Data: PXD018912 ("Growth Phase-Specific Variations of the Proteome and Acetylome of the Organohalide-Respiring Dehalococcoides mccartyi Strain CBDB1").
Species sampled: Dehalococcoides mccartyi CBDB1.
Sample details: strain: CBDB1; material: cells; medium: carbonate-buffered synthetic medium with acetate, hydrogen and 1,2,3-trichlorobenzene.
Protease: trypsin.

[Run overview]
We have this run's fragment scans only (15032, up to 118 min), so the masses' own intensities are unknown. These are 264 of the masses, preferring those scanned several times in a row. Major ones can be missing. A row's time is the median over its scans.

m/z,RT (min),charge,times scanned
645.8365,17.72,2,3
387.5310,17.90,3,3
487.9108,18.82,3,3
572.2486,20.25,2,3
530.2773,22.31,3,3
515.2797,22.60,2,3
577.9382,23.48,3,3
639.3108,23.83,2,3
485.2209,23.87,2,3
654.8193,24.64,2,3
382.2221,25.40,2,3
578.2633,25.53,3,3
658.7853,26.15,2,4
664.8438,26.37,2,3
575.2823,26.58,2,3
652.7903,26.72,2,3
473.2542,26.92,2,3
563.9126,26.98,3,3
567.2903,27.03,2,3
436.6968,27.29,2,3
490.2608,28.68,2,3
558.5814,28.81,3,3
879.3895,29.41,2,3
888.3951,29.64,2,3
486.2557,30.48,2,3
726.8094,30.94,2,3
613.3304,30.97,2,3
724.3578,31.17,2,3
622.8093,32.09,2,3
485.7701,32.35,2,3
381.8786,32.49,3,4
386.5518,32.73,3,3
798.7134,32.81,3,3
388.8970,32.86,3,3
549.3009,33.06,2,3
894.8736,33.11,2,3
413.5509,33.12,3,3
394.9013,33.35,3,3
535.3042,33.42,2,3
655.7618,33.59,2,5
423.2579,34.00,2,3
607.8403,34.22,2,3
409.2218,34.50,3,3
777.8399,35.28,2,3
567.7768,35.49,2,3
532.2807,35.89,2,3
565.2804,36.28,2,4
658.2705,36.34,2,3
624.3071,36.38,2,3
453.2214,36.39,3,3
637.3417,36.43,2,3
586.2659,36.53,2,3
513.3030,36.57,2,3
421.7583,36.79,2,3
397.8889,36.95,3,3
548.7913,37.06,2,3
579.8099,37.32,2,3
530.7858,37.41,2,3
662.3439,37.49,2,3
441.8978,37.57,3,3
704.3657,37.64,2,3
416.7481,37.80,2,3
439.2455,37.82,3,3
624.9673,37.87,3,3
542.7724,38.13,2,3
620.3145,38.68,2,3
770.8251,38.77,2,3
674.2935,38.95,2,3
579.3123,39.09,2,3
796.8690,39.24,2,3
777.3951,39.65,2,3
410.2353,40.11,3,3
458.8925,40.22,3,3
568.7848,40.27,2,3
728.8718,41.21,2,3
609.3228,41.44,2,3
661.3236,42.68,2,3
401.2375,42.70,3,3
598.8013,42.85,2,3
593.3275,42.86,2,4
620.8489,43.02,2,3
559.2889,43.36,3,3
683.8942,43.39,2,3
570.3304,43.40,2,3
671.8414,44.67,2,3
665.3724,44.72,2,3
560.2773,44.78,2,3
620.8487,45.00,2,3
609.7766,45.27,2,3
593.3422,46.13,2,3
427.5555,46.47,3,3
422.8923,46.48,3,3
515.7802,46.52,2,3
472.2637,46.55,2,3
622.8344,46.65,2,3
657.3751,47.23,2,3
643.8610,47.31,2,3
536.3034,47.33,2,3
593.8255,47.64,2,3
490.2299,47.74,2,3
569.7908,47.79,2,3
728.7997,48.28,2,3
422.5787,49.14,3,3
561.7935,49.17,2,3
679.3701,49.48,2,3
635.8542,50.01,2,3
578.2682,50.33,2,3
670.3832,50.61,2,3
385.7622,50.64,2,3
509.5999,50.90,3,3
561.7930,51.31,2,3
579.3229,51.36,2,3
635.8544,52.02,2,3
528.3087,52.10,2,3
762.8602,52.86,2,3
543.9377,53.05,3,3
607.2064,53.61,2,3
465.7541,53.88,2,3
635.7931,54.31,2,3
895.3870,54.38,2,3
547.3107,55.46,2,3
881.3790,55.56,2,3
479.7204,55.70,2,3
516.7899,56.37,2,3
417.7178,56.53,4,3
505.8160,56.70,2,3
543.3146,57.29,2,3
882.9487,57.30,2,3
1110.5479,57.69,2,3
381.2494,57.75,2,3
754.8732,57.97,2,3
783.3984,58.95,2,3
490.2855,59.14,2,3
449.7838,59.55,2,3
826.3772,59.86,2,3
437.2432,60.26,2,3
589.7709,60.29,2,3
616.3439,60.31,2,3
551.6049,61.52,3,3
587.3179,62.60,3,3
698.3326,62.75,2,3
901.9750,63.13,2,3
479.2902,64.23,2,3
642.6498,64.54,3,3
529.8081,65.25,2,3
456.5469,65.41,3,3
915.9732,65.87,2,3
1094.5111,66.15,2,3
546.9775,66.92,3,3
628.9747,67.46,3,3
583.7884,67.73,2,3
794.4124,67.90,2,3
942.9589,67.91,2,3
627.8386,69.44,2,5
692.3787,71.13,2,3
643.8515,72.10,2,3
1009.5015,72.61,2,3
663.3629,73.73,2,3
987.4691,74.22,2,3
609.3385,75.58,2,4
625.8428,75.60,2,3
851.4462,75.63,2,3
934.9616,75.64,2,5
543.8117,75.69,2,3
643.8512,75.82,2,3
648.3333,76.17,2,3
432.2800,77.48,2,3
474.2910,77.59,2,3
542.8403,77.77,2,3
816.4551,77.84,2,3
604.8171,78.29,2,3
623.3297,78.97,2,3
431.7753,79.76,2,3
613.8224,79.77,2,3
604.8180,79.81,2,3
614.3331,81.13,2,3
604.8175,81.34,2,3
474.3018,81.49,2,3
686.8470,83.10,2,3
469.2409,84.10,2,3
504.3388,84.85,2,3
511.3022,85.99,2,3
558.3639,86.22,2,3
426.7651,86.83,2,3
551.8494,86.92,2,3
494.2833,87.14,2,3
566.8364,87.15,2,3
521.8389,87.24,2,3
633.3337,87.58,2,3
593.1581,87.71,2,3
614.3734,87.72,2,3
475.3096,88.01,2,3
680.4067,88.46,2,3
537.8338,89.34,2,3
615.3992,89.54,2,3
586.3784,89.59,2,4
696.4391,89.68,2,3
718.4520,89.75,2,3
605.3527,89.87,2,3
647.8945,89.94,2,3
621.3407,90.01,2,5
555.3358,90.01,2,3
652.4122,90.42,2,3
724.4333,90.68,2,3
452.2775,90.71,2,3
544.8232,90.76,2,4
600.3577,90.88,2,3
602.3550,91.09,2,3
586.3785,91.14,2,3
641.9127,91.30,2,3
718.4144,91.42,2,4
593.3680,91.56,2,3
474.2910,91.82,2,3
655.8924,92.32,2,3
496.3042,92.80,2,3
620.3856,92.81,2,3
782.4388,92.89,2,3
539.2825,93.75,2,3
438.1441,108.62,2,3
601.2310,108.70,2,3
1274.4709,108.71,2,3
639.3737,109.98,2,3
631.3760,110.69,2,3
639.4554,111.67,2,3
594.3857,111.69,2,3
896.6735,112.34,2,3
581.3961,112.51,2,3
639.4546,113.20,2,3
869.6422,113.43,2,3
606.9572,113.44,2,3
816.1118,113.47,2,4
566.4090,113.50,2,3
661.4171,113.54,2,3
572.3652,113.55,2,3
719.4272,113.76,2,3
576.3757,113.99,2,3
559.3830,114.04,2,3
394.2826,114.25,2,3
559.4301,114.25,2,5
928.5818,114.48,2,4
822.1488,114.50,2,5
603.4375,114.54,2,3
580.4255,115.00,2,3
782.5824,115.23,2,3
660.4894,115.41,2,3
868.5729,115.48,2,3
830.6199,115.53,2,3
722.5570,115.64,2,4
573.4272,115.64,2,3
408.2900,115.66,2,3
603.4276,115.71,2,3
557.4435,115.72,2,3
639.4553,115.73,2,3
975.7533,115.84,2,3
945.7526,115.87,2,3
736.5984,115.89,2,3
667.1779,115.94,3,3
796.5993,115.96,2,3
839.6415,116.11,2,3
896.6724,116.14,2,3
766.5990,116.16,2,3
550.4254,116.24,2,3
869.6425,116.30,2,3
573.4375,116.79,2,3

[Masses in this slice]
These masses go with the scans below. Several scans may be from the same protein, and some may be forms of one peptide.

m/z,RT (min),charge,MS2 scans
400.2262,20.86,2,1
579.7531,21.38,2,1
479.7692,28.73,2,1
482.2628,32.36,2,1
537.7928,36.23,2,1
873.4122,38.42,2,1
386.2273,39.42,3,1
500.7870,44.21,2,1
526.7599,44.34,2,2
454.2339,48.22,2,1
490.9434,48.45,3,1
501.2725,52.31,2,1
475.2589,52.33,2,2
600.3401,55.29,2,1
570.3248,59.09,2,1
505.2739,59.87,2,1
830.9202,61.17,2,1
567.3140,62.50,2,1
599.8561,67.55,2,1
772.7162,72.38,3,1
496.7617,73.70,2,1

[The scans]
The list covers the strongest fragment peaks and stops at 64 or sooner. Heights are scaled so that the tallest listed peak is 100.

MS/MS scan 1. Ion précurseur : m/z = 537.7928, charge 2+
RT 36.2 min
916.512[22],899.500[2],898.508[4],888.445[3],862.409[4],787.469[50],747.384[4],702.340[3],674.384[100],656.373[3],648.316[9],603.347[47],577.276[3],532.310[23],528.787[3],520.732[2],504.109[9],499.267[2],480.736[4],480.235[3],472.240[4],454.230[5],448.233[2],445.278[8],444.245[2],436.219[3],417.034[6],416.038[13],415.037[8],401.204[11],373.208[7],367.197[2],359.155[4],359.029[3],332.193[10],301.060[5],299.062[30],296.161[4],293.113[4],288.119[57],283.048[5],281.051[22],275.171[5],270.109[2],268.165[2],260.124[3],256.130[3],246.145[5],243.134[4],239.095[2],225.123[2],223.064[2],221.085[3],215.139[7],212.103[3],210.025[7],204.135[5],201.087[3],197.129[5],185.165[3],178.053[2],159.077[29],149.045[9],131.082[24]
Peak labels: 204.14 = y2 | 275.17 = y3 | 332.19 = y4 | 445.28 = y5 | 532.31 = y6 | 603.35 = y7 | 674.38 = y8 | 787.47 = y9 | 916.51 = y10 | 159.08 = b2 | 288.12 = b3 | 401.20 = b4 | 472.24 = b5 | 656.37 = y8-H2O | 898.51 = y10-H2O | 270.11 = b3-H2O | 454.23 = b5-H2O | 131.08 = a2 | 260.12 = a3 | 373.21 = a4 | 444.25 = a5 | 528.79 = precursor-H2O(2+) | 201.09 = internal AE | 215.14 = internal EI-CO | 225.12 = internal EI-H2O | 243.13 = internal EI
Candidates, best first:
#1 SAEIAASLGAGK	high, 99%
From: HDIG domain protein (cbdbA522, A0A916NY97)
Probable co-eluting peptide: NPDVAELC(+57.02)R (2+), giving 212.10 = b2 | 448.23 = y3 | 577.28 = y4 | 648.32 = y5 | 747.38 = y6 | 862.41 = y7

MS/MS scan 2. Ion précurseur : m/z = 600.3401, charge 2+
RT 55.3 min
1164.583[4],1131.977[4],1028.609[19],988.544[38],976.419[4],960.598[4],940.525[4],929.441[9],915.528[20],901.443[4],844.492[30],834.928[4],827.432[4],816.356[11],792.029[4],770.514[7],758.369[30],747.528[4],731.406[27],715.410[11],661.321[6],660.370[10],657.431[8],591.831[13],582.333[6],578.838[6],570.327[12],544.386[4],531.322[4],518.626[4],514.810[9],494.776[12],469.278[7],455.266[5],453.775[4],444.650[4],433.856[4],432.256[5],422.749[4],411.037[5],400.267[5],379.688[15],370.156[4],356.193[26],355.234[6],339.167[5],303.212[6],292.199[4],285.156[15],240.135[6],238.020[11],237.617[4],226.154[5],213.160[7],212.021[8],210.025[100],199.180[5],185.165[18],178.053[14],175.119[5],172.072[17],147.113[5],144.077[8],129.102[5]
Peak labels: 175.12 = y1 | 303.21 = y2 | 432.26 = y3 | 531.32 = y4 | 660.37 = y5 | 731.41 = y6 | 844.49 = y7 | 422.75 = y7(2+) | 915.53 = y8 | 1028.61 = y9 | 514.81 = y9(2+) | 172.07 = b1 | 285.16 = b2 | 356.19 = b3 | 469.28 = b4 | 339.17 = b3-NH3 | 144.08 = a1 | 591.83 = precursor-NH3(2+)
Candidates, best first:
#1 (+43.01)-QLALAEVEKR	fairly high, 90%
From: HDIG domain protein (cbdbA522, A0A916NY97)

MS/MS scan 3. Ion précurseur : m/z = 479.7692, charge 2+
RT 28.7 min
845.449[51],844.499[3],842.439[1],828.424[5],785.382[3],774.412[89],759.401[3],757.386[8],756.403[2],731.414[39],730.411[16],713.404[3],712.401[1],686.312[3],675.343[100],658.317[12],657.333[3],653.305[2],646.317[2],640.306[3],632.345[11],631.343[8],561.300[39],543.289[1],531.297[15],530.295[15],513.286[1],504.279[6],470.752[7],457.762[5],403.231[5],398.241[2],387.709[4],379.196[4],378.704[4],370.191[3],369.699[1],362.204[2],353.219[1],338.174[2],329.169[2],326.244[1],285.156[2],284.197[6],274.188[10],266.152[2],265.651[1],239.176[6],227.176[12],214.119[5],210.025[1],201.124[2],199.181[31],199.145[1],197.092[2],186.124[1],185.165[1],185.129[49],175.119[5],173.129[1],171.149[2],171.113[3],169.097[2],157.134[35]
Peak labels: 175.12 = y1 | 274.19 = y2 | 403.23 = y3 | 504.28 = y4 | 561.30 = y5 | 675.34 = y6 | 338.17 = y6(2+) | 774.41 = y7 | 387.71 = y7(2+) | 845.45 = y8 | 185.13 = b2 | 284.20 = b3 | 398.24 = b4 | 543.29 = y5-H2O | 657.33 = y6-H2O | 658.32 = y6-NH3 | 329.17 = y6-H2O(2+) | 756.40 = y7-H2O | 757.39 = y7-NH3 | 378.70 = y7-H2O(2+) | 379.20 = y7-NH3(2+) | 828.42 = y8-NH3 | 157.13 = a2 | 171.11 = internal AV | 186.12 = internal VN-CO | 214.12 = internal VN | 285.16 = internal AVN
Candidates, best first:
#1 IAVNGTEVR	high, 99%
From: Large ribosomal subunit protein bL28 (rpmB, A0A916KMW9)
Probable co-eluting peptide: LIVTPASQK (2+), giving 227.18 = b2 | 326.24 = b3 | 362.20 = y3 | 530.30 = y5 | 631.34 = y6 | 730.41 = y7

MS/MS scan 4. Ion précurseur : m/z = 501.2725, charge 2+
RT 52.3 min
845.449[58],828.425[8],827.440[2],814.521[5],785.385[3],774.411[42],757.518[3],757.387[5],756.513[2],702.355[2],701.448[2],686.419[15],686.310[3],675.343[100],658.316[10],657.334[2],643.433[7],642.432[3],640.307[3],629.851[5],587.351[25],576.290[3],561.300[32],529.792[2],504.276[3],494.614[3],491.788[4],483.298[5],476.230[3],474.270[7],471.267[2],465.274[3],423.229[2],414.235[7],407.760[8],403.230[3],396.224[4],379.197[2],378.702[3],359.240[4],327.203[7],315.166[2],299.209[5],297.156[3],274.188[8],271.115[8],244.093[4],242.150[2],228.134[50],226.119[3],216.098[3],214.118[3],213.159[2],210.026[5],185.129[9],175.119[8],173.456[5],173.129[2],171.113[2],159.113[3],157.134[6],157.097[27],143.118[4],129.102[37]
Compared with scan 3, this peptide measures about 43.01 Da heavier. Recurring here: that scan's y1, y2, y3, y4, y5, y6, y7 and y8. Moved by the same mass: that scan's b2 to 228.13, b3 to 327.20.
Peak labels: 175.12 = y1 | 274.19 = y2 | 403.23 = y3 | 504.28 = y4 | 561.30 = y5 | 675.34 = y6 | 774.41 = y7 | 845.45 = y8 | 423.23 = y8(2+) | 157.10 = b1 | 228.13 = b2 | 327.20 = b3 | 657.33 = y6-H2O | 658.32 = y6-NH3 | 757.39 = y7-NH3 | 378.70 = y7-H2O(2+) | 379.20 = y7-NH3(2+) | 828.43 = y8-NH3 | 129.10 = a1 | 299.21 = a3 | 143.12 = internal AV-CO | 171.11 = internal AV | 214.12 = internal VN
Candidates, best first:
#1 (+43.01)-IAVNGTEVR	fairly high, 85%
From: Large ribosomal subunit protein bL28 (rpmB, A0A916KMW9)

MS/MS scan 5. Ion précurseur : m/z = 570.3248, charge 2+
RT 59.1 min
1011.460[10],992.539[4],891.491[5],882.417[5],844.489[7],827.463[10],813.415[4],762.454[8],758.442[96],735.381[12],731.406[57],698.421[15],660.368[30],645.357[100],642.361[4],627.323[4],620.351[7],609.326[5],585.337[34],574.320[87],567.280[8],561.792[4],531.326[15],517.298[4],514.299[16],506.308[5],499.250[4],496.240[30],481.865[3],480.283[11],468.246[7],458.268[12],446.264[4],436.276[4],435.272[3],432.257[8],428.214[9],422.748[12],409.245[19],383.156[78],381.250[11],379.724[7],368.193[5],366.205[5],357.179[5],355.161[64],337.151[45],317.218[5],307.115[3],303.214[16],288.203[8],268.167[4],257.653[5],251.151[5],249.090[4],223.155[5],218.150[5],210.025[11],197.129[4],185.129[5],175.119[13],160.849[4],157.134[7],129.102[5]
Compared with scan 2, the neutral mass is about 60.03 Da lighter. Recurring here: scan 2's y1, y2, y3, y4, y5, y6, y7 and y7(2+). Shifted by that mass: scan 2's b4 to 409.25.
Peak labels: 175.12 = y1 | 303.21 = y2 | 432.26 = y3 | 531.33 = y4 | 660.37 = y5 | 731.41 = y6 | 366.21 = y6(2+) | 844.49 = y7 | 422.75 = y7(2+) | 458.27 = y8(2+) | 409.25 = b4 | 480.28 = b5 | 609.33 = b6 | 514.30 = y4-NH3 | 642.36 = y5-H2O | 827.46 = y7-NH3 | 197.13 = a2 | 268.17 = a3 | 381.25 = a4
Candidates, best first:
#1 (-17.03)-QLALAEVEKR	high, 99%
From: HDIG domain protein (cbdbA522, A0A916NY97)

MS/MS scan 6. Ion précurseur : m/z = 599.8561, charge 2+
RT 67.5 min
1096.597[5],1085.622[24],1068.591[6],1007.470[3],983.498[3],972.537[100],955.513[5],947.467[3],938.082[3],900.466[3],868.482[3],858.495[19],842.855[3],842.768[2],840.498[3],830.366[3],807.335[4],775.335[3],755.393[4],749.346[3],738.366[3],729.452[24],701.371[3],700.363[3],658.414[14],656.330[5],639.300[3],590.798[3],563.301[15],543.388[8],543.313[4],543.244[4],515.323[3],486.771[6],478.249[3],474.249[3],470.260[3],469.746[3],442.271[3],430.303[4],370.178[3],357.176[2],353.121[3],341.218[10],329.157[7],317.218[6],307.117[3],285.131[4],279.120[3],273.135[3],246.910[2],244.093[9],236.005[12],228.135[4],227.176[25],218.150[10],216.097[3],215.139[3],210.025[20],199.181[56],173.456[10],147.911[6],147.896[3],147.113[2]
Peak labels: 147.11 = y1 | 218.15 = y2 | 317.22 = y3 | 430.30 = y4 | 543.39 = y5 | 658.41 = y6 | 729.45 = y7 | 858.50 = y8 | 972.54 = y9 | 486.77 = y9(2+) | 1085.62 = y10 | 543.31 = y10(2+) | 227.18 = b2 | 341.22 = b3 | 470.26 = b4 | 656.33 = b6 | 955.51 = y9-NH3 | 1068.59 = y10-NH3 | 639.30 = b6-NH3 | 199.18 = a2 | 216.10 = internal NE-CO | 228.14 = internal LN | 244.09 = internal NE | 357.18 = internal LNE
Candidates, best first:
#1 ILNEADLLVAK	high, 99%
From: Large ribosomal subunit protein bL25 (rplY, Q3ZYZ2)

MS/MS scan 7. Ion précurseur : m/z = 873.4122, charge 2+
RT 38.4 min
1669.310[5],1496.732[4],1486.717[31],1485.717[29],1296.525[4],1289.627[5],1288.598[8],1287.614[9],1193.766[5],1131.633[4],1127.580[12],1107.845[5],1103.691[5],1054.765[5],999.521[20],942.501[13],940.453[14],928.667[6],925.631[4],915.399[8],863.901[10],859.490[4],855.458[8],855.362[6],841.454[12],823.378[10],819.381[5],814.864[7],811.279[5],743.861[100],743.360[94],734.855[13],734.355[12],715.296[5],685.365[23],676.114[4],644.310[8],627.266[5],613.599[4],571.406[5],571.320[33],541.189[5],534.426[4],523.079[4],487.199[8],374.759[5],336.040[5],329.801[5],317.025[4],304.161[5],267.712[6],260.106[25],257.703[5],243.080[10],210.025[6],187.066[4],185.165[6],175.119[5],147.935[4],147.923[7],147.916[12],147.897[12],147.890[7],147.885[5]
Peak labels: 175.12 = y1 | 304.16 = y2 | 571.32 = y5 | 685.37 = y6 | 841.45 = y8 | 942.50 = y9 | 999.52 = y10 | 1127.58 = y11 | 1287.61 = y12 | 644.31 = y12(2+) | 1485.72 = y14 | 743.36 = y14(2+) | 823.38 = y15(2+) | 260.11 = b2 | 734.36 = y14-H2O(2+) | 814.86 = y15-NH3(2+) | 863.90 = precursor-H2O(2+) | 487.20 = internal PTC(+57.02)Q | 734.86 = y14-H2O(2+) isotope | 743.86 = y14(2+) isotope | 1486.72 = y14 isotope
Candidates, best first:
#1 VC(+57.02)PTC(+57.02)QGTGVNPGIER with an M+1 precursor	high, 99%
From: Chaperone protein DnaJ (dnaJ, A0A916KN25)

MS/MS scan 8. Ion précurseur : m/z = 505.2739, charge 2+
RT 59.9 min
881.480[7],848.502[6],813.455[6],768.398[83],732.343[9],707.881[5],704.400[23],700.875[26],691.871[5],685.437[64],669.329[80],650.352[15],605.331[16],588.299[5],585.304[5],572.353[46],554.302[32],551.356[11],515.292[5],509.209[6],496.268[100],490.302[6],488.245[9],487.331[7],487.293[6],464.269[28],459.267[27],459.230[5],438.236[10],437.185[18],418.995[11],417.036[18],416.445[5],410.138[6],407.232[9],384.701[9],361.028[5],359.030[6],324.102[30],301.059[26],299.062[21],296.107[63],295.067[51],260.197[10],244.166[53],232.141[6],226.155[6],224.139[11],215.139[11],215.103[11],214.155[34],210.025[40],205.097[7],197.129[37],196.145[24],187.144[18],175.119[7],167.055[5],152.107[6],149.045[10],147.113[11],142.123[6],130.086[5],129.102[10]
Peak labels: 147.11 = y1 | 260.20 = y2 | 407.23 = y3 | 554.30 = y4 | 669.33 = y5 | 768.40 = y6 | 384.70 = y6(2+) | 881.48 = y7 | 129.10 = y1-H2O | 130.09 = y1-NH3 | 490.30 = y4-CH4SO | 605.33 = y5-CH4SO | 704.40 = y6-CH4SO | 224.14 = b2-H2O | 438.24 = b4-H2O | 585.30 = b5-H2O | 732.34 = b6-H2O | 214.16 = a2 | 496.27 = precursor-H2O(2+) | 410.14 = internal DFM(+15.99) | 509.21 = internal VDFM(+15.99)
Candidates, best first:
#1 QIVDFM(+15.99)IK	high, 99%
From: ATP-dependent Clp protease, ATP-binding subunit ClpC (clpA, A0A916KN40)

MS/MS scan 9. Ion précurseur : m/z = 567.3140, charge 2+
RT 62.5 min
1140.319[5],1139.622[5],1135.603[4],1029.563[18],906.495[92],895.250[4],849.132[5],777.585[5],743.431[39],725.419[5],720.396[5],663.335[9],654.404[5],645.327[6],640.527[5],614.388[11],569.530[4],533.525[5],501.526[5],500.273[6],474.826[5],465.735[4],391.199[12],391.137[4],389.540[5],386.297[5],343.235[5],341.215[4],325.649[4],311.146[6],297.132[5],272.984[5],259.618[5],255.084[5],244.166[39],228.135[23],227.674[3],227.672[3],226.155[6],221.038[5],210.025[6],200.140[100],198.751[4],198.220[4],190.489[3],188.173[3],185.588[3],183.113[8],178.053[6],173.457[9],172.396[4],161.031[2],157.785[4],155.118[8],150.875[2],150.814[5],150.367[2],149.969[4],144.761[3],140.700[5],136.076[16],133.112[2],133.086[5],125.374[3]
Peak labels: 244.17 = y2 | 343.24 = y3 | 614.39 = y6 | 743.43 = y7 | 906.50 = y8 | 228.14 = b2 | 391.20 = b3 | 226.16 = y2-H2O | 725.42 = y7-H2O | 200.14 = a2 | 136.08 = imm(Y)
Candidates, best first:
#1 NLYETLGVPK	high, 99%
From: Chaperone protein DnaJ (dnaJ, A0A916KN25)

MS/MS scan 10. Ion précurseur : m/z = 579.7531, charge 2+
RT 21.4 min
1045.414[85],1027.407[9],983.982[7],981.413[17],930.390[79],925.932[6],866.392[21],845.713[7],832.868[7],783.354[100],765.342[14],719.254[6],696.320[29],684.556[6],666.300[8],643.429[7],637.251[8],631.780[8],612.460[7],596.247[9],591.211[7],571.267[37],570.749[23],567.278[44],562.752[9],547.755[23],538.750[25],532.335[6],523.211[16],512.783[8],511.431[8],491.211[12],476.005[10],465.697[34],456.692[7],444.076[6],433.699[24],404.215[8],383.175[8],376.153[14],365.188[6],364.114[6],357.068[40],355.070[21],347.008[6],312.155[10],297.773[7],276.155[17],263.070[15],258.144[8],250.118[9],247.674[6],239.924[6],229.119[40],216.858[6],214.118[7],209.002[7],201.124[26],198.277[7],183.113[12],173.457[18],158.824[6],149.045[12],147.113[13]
Peak labels: 147.11 = y1 | 276.16 = y2 | 404.22 = y3 | 567.28 = y4 | 696.32 = y5 | 783.35 = y6 | 930.39 = y7 | 465.70 = y7(2+) | 1045.41 = y8 | 523.21 = y8(2+) | 229.12 = b2 | 376.15 = b3 | 258.14 = y2-H2O | 765.34 = y6-H2O | 383.18 = y6-H2O(2+) | 866.39 = y7-CH4SO | 433.70 = y7-CH4SO(2+) | 456.69 = y7-H2O(2+) | 981.41 = y8-CH4SO | 1027.41 = y8-H2O | 491.21 = y8-CH4SO(2+) | 312.16 = b3-CH4SO | 201.12 = a2 | 547.76 = precursor-CH4SO(2+) | 570.75 = precursor-H2O(2+) | 263.07 = internal DM(+15.99)
Candidates, best first:
#1 LDM(+15.99)SEYQEK	high, 99%
From: ATP-dependent Clp protease, ATP-binding subunit ClpC (clpA, A0A916KN40)

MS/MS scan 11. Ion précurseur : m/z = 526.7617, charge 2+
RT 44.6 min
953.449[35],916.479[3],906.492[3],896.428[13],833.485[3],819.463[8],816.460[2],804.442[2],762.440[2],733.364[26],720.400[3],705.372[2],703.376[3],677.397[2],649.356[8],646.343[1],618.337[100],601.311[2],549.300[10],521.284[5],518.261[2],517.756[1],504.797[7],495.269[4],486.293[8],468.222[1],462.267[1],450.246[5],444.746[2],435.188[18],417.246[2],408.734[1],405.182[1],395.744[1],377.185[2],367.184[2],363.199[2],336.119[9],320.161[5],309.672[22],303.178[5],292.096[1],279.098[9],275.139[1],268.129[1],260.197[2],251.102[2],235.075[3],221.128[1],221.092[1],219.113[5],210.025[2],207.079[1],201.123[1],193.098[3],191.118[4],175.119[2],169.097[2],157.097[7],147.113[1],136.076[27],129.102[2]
Peak labels: 175.12 = y1 | 303.18 = y3 | 450.25 = y4 | 521.28 = y5 | 618.34 = y6 | 309.67 = y6(2+) | 733.36 = y7 | 367.18 = y7(2+) | 896.43 = y8 | 953.45 = y9 | 157.10 = b2 | 320.16 = b3 | 435.19 = b4 | 601.31 = y6-NH3 | 468.22 = y9-H2O(2+) | 129.10 = a2 | 517.76 = precursor-H2O(2+) | 169.10 = internal PA | 191.12 = internal AF-CO | 193.10 = internal GY-CO | 219.11 = internal AF | 221.09 = internal GY | 251.10 = internal YD-CO | 279.10 = internal YD | 336.12 = internal GYD | 136.08 = imm(Y)
Candidates, best first:
#1 VGYDPAFGAR	high, 99%
From: ATP-dependent Clp protease, ATP-binding subunit ClpC (clpA, A0A916KN40)

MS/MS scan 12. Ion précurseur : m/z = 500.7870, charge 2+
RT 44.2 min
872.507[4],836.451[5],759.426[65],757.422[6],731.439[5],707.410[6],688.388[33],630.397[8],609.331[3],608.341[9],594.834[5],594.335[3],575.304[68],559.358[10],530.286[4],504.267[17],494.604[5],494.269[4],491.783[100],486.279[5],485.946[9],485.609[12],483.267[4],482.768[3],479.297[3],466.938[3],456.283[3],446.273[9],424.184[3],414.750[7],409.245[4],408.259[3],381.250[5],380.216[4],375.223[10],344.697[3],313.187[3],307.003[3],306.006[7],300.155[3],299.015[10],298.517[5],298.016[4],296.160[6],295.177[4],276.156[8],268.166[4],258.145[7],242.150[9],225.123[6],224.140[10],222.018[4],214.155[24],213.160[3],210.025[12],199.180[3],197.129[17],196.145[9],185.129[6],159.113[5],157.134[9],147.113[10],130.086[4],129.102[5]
Peak labels: 147.11 = y1 | 276.16 = y2 | 375.22 = y3 | 504.27 = y4 | 575.30 = y5 | 688.39 = y6 | 344.70 = y6(2+) | 759.43 = y7 | 380.22 = y7(2+) | 872.51 = y8 | 242.15 = b2 | 313.19 = b3 | 129.10 = y1-H2O | 130.09 = y1-NH3 | 258.15 = y2-H2O | 224.14 = b2-H2O | 225.12 = b2-NH3 | 295.18 = b3-H2O | 296.16 = b3-NH3 | 408.26 = b4-H2O | 409.25 = b4-NH3 | 479.30 = b5-H2O | 608.34 = b6-H2O | 707.41 = b7-H2O | 836.45 = b8-H2O | 214.16 = a2 | 491.78 = precursor-H2O(2+) | 157.13 = internal LA-CO | 185.13 = internal LA | 300.16 = internal AEV
Candidates, best first:
#1 QLALAEVEK	high, 99%
From: HDIG domain protein (cbdbA522, A0A916NY97)

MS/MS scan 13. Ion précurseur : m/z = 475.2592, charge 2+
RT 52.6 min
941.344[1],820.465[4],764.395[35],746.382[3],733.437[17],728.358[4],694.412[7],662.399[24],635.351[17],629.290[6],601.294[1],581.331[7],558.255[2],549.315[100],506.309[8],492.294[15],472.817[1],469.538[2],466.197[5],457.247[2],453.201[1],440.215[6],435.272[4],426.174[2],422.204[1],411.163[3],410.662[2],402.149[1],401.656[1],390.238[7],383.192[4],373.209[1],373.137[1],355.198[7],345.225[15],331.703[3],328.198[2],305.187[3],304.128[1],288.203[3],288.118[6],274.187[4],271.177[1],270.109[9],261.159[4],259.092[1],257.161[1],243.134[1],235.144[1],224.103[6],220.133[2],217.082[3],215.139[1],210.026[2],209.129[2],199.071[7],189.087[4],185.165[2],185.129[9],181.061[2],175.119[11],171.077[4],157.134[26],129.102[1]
Peak labels: 175.12 = y1 | 274.19 = y2 | 345.23 = y3 | 492.29 = y4 | 549.32 = y5 | 662.40 = y6 | 331.70 = y6(2+) | 733.44 = y7 | 820.47 = y8 | 217.08 = b2 | 288.12 = b3 | 257.16 = y2-NH3 | 328.20 = y3-NH3 | 199.07 = b2-H2O | 270.11 = b3-H2O | 383.19 = b4-H2O | 440.22 = b5-H2O | 189.09 = a2
Candidates, best first:
#1 ESALGFAVR	high, 99%
From: ATP-dependent Clp protease, ATP-binding subunit ClpC (clpA, A0A916KN40)
Probable co-eluting peptide: ALEEAFIR (2+), giving 185.13 = b2 | 288.20 = y2 | 435.27 = y3 | 506.31 = y4 | 635.35 = y5 | 764.40 = y6

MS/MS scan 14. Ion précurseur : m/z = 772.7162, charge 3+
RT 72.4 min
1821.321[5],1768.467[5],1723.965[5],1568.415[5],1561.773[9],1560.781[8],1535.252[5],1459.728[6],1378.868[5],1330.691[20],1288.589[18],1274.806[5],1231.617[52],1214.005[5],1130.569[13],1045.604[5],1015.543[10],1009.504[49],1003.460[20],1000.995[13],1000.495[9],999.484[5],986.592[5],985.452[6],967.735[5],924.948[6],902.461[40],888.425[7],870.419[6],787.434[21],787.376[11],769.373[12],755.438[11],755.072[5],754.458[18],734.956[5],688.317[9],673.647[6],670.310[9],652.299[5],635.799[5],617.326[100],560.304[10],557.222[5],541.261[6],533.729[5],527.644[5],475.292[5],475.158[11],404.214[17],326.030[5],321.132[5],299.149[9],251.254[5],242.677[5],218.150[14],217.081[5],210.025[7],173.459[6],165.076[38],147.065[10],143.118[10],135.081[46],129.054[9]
Peak labels: no assignments
Candidates, best first: no confident match

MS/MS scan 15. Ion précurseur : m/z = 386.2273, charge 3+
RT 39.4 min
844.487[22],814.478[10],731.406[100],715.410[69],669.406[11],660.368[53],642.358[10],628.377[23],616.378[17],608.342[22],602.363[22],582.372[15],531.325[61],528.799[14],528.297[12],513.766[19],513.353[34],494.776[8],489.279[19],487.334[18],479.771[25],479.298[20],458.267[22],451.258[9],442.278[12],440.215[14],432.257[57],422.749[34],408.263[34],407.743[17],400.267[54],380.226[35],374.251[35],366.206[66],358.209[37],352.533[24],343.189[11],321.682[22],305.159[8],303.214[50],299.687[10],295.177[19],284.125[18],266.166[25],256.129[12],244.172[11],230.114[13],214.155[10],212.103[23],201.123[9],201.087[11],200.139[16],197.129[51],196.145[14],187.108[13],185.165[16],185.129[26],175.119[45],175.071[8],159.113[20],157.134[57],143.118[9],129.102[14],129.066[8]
Relative to scan 5, this peptide measures about 17.03 Da heavier. The peaks in common include that scan's y3, y4, y5, y6, y6(2+), y7, y7(2+) and y8(2+).
Peak labels: 175.12 = y1 | 303.21 = y2 | 432.26 = y3 | 531.33 = y4 | 266.17 = y4(2+) | 660.37 = y5 | 731.41 = y6 | 366.21 = y6(2+) | 844.49 = y7 | 422.75 = y7(2+) | 458.27 = y8(2+) | 642.36 = y5-H2O | 321.68 = y5-H2O(2+) | 295.18 = b3-H2O | 408.26 = b4-H2O | 479.30 = b5-H2O | 608.34 = b6-H2O | 214.16 = a2 | 380.23 = precursor-H2O(3+) | 157.13 = internal LA-CO | 185.13 = internal LA | 201.09 = internal AE
Candidates, best first:
#1 QLALAEVEKR	high, 99%
From: HDIG domain protein (cbdbA522, A0A916NY97)

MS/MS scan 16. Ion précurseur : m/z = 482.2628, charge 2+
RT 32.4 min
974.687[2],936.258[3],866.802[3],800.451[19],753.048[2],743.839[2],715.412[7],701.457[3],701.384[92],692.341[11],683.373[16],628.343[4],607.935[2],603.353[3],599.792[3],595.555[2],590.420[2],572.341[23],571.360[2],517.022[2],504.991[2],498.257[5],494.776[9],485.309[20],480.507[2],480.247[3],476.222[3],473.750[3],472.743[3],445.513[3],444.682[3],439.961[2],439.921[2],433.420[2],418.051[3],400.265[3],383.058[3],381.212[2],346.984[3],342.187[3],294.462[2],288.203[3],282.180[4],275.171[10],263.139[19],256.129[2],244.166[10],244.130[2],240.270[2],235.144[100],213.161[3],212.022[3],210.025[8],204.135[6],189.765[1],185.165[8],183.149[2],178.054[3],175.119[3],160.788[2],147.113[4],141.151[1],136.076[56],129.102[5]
Peak labels: 147.11 = y1 | 204.14 = y2 | 275.17 = y3 | 485.31 = y5 | 572.34 = y6 | 701.38 = y7 | 800.45 = y8 | 263.14 = b2 | 129.10 = y1-H2O | 683.37 = y7-H2O | 342.19 = y7-H2O(2+) | 235.14 = a2 | 473.75 = precursor-NH3(2+) | 282.18 = internal PLA | 136.08 = imm(Y)
Candidates, best first:
#1 YVESPLAGK	high, 99%
From: ATP-dependent Clp protease, ATP-binding subunit ClpC (clpA, A0A916KN40)

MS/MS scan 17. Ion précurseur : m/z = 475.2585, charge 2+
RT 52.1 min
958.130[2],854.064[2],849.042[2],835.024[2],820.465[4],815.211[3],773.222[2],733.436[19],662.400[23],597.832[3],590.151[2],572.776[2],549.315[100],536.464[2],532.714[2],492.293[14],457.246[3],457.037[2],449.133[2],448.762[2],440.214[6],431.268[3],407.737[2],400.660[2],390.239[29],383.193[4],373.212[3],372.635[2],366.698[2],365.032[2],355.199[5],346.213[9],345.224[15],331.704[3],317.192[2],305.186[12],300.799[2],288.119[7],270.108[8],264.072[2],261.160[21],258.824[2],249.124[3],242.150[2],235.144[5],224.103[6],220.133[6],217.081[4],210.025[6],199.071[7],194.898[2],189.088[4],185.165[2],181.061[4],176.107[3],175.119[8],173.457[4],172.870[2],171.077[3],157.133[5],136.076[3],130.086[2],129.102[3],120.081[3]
Same precursor as scan 13. Shared peaks include scan 13's y1, y3, y4, y5, y6, y6(2+), y7 and y8.
Peak labels: 175.12 = y1 | 345.22 = y3 | 492.29 = y4 | 549.32 = y5 | 662.40 = y6 | 331.70 = y6(2+) | 733.44 = y7 | 820.47 = y8 | 217.08 = b2 | 288.12 = b3 | 199.07 = b2-H2O | 270.11 = b3-H2O | 383.19 = b4-H2O | 440.21 = b5-H2O | 189.09 = a2 | 242.15 = internal ALG | 120.08 = imm(F)
Candidates, best first:
#1 ESALGFAVR	high, 99%
From: ATP-dependent Clp protease, ATP-binding subunit ClpC (clpA, A0A916KN40)

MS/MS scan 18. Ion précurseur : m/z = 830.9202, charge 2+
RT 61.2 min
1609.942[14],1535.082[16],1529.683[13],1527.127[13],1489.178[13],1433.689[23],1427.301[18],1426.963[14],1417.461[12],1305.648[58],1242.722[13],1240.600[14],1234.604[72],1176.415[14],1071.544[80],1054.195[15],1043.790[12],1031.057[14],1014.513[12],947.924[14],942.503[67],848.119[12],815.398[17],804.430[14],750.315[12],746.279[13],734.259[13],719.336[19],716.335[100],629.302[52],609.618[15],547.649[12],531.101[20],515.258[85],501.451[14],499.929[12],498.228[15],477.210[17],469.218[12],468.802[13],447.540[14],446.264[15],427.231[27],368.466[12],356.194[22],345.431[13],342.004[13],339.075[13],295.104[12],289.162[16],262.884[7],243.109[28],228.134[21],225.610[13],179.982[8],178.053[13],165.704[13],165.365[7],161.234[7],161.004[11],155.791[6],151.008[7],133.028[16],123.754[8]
Peak labels: 289.16 = y2 | 515.26 = y4 | 629.30 = y5 | 716.34 = y6 | 942.50 = y8 | 1071.54 = y9 | 1234.60 = y10 | 1305.65 = y11 | 228.13 = b2 | 356.19 = b3 | 427.23 = b4 | 719.34 = b6 | 498.23 = y4-NH3 | 815.40 = b7-NH3 | 243.11 = internal NQ | 477.21 = internal NQAY
Candidates, best first:
#1 INQAYEILSNPENR	high, 99%
From: Chaperone protein DnaJ (dnaJ, A0A916KN25)

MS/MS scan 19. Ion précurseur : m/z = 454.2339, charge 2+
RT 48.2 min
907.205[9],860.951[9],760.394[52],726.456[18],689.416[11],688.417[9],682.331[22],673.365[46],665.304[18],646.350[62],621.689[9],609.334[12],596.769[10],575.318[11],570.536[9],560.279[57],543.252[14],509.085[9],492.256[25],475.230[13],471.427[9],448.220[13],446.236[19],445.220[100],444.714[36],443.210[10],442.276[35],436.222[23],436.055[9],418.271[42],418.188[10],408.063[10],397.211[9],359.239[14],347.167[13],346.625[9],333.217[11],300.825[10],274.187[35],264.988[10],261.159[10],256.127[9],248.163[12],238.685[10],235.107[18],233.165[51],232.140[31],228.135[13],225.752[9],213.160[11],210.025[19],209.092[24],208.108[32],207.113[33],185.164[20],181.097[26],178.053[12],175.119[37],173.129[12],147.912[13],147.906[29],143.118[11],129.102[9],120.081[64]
Peak labels: 175.12 = y1 | 232.14 = y2 | 347.17 = y3 | 446.24 = y4 | 560.28 = y5 | 673.37 = y6 | 760.39 = y7 | 235.11 = b2 | 543.25 = y5-NH3 | 207.11 = a2 | 120.08 = imm(F)
Candidates, best first:
#1 FSLNVDGR	high, 99%
From: DNA mismatch repair protein MutL (mutL, A0A916KMS5)

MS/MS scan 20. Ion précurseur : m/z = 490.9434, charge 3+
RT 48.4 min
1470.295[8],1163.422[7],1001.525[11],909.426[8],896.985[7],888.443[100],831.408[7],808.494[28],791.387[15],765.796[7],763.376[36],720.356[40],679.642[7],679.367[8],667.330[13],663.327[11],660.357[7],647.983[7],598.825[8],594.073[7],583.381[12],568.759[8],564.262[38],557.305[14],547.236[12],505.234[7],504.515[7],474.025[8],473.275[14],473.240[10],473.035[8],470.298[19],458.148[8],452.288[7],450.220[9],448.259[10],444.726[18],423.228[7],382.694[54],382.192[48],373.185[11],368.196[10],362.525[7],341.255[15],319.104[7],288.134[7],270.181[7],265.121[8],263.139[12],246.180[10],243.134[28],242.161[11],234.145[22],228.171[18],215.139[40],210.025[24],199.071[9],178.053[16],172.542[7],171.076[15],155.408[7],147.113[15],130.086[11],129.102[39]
Peak labels: 147.11 = y1 | 234.15 = y2 | 450.22 = y4 | 564.26 = y5 | 663.33 = y6 | 720.36 = y7 | 791.39 = y8 | 888.44 = y9 | 444.73 = y9(2+) | 1001.53 = y10 | 679.37 = y13(2+) | 243.13 = b2 | 470.30 = b4 | 583.38 = b5 | 808.49 = b8 | 129.10 = y1-H2O | 130.09 = y1-NH3 | 547.24 = y5-NH3 | 452.29 = b4-H2O | 215.14 = a2 | 228.17 = internal VK | 341.26 = internal VKI
Candidates, best first:
#1 LEVKIPAGVNTDSK	high, 99%
From: Chaperone protein DnaJ (dnaJ, A0A916KN25)

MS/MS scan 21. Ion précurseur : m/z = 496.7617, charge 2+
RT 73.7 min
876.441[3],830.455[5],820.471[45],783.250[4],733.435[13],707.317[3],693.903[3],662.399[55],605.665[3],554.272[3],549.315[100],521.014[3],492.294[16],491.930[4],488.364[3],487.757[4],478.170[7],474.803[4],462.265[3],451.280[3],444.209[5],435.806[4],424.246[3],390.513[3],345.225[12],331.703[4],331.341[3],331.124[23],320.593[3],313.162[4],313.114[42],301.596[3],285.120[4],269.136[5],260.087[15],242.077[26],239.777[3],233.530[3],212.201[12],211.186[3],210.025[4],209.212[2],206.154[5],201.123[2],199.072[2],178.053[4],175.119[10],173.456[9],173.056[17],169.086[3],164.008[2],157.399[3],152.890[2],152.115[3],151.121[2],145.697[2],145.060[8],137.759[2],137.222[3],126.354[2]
Compared with scan 13, the neutral mass is about 43.00 Da heavier. The peaks in common include that scan's y1, y3, y4, y5, y6, y6(2+), y7 and y8. Shifted by that mass: scan 13's b2 to 260.09, b3 to 331.12.
Peak labels: 175.12 = y1 | 345.23 = y3 | 492.29 = y4 | 549.32 = y5 | 662.40 = y6 | 331.70 = y6(2+) | 733.44 = y7 | 820.47 = y8 | 173.06 = b1 | 260.09 = b2 | 331.12 = b3 | 444.21 = b4 | 242.08 = b2-H2O | 313.11 = b3-H2O | 145.06 = a1 | 487.76 = precursor-H2O(2+)
Candidates, best first:
#1 (+43.01)-ESALGFAVR	fairly high, 90%
From: ATP-dependent Clp protease, ATP-binding subunit ClpC (clpA, A0A916KN40)

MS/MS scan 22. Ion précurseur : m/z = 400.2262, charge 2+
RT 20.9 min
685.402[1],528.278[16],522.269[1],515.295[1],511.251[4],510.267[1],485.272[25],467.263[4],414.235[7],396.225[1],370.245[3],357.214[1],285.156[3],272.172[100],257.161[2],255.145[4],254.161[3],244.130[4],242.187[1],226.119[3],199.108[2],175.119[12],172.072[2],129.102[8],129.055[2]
Peak labels: 175.12 = y1 | 272.17 = y2 | 515.30 = y4 | 685.40 = y6 | 172.07 = b2 | 285.16 = b3 | 528.28 = b5 | 254.16 = y2-H2O | 255.15 = y2-NH3 | 396.23 = b4-NH3 | 510.27 = b5-H2O | 511.25 = b5-NH3 | 257.16 = a3 | 242.19 = internal LK | 244.13 = internal KD | 357.21 = internal LKD | 414.24 = internal GLKD
Candidates, best first:
#1 (+43.01)-AGLKDPR	fairly high, 90%
From: ATP-dependent Clp protease, ATP-binding subunit ClpC (clpA, A0A916KN40)

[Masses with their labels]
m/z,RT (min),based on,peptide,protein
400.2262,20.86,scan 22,(+43.01)-AGLKDPR,clpA
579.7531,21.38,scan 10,LDM(+15.99)SEYQEK,clpA
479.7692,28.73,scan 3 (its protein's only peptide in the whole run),IAVNGTEVR,rpmB (rests on one peptide)
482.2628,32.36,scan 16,YVESPLAGK,clpA
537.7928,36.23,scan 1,SAEIAASLGAGK,cbdbA522
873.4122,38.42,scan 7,VC(+57.02)PTC(+57.02)QGTGVNPGIER with an M+1 precursor,dnaJ
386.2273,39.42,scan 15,QLALAEVEKR,cbdbA522
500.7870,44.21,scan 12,QLALAEVEK,cbdbA522
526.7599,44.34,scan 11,VGYDPAFGAR,clpA
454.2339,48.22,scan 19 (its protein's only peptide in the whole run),FSLNVDGR,mutL (rests on one peptide)
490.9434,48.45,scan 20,LEVKIPAGVNTDSK,dnaJ
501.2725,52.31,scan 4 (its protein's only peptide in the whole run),(+43.01)-IAVNGTEVR,rpmB (rests on one peptide)
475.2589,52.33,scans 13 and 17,ESALGFAVR,clpA
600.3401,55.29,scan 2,(+43.01)-QLALAEVEKR,cbdbA522
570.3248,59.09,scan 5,(-17.03)-QLALAEVEKR,cbdbA522
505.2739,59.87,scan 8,QIVDFM(+15.99)IK,clpA
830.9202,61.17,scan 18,INQAYEILSNPENR,dnaJ
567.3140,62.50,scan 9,NLYETLGVPK,dnaJ
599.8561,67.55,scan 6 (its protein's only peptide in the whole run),ILNEADLLVAK,rplY (rests on one peptide)
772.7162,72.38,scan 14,unknown,-
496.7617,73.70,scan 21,(+43.01)-ESALGFAVR,clpA

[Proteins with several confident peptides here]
- Scans 1, 2, 5, 12 and 15: 3 peptides of HDIG domain protein (cbdbA522, A0A916NY97). These scans cover residues 4-13 and 69-80 of its 183 residues.
- Scans 7, 9, 18 and 20: 4 peptides of Chaperone protein DnaJ (dnaJ, A0A916KN25). These scans cover residues 6-15, 51-64 and 175-204 of its 330 residues.
- Scans 8, 10, 11, 13, 16, 17, 21 and 22: 6 peptides of ATP-dependent Clp protease, ATP-binding subunit ClpC (clpA, A0A916KN40). These scans cover residues 528-534, 571-579, 667-675, 725-732, 758-767 and 776-784 of its 812 residues.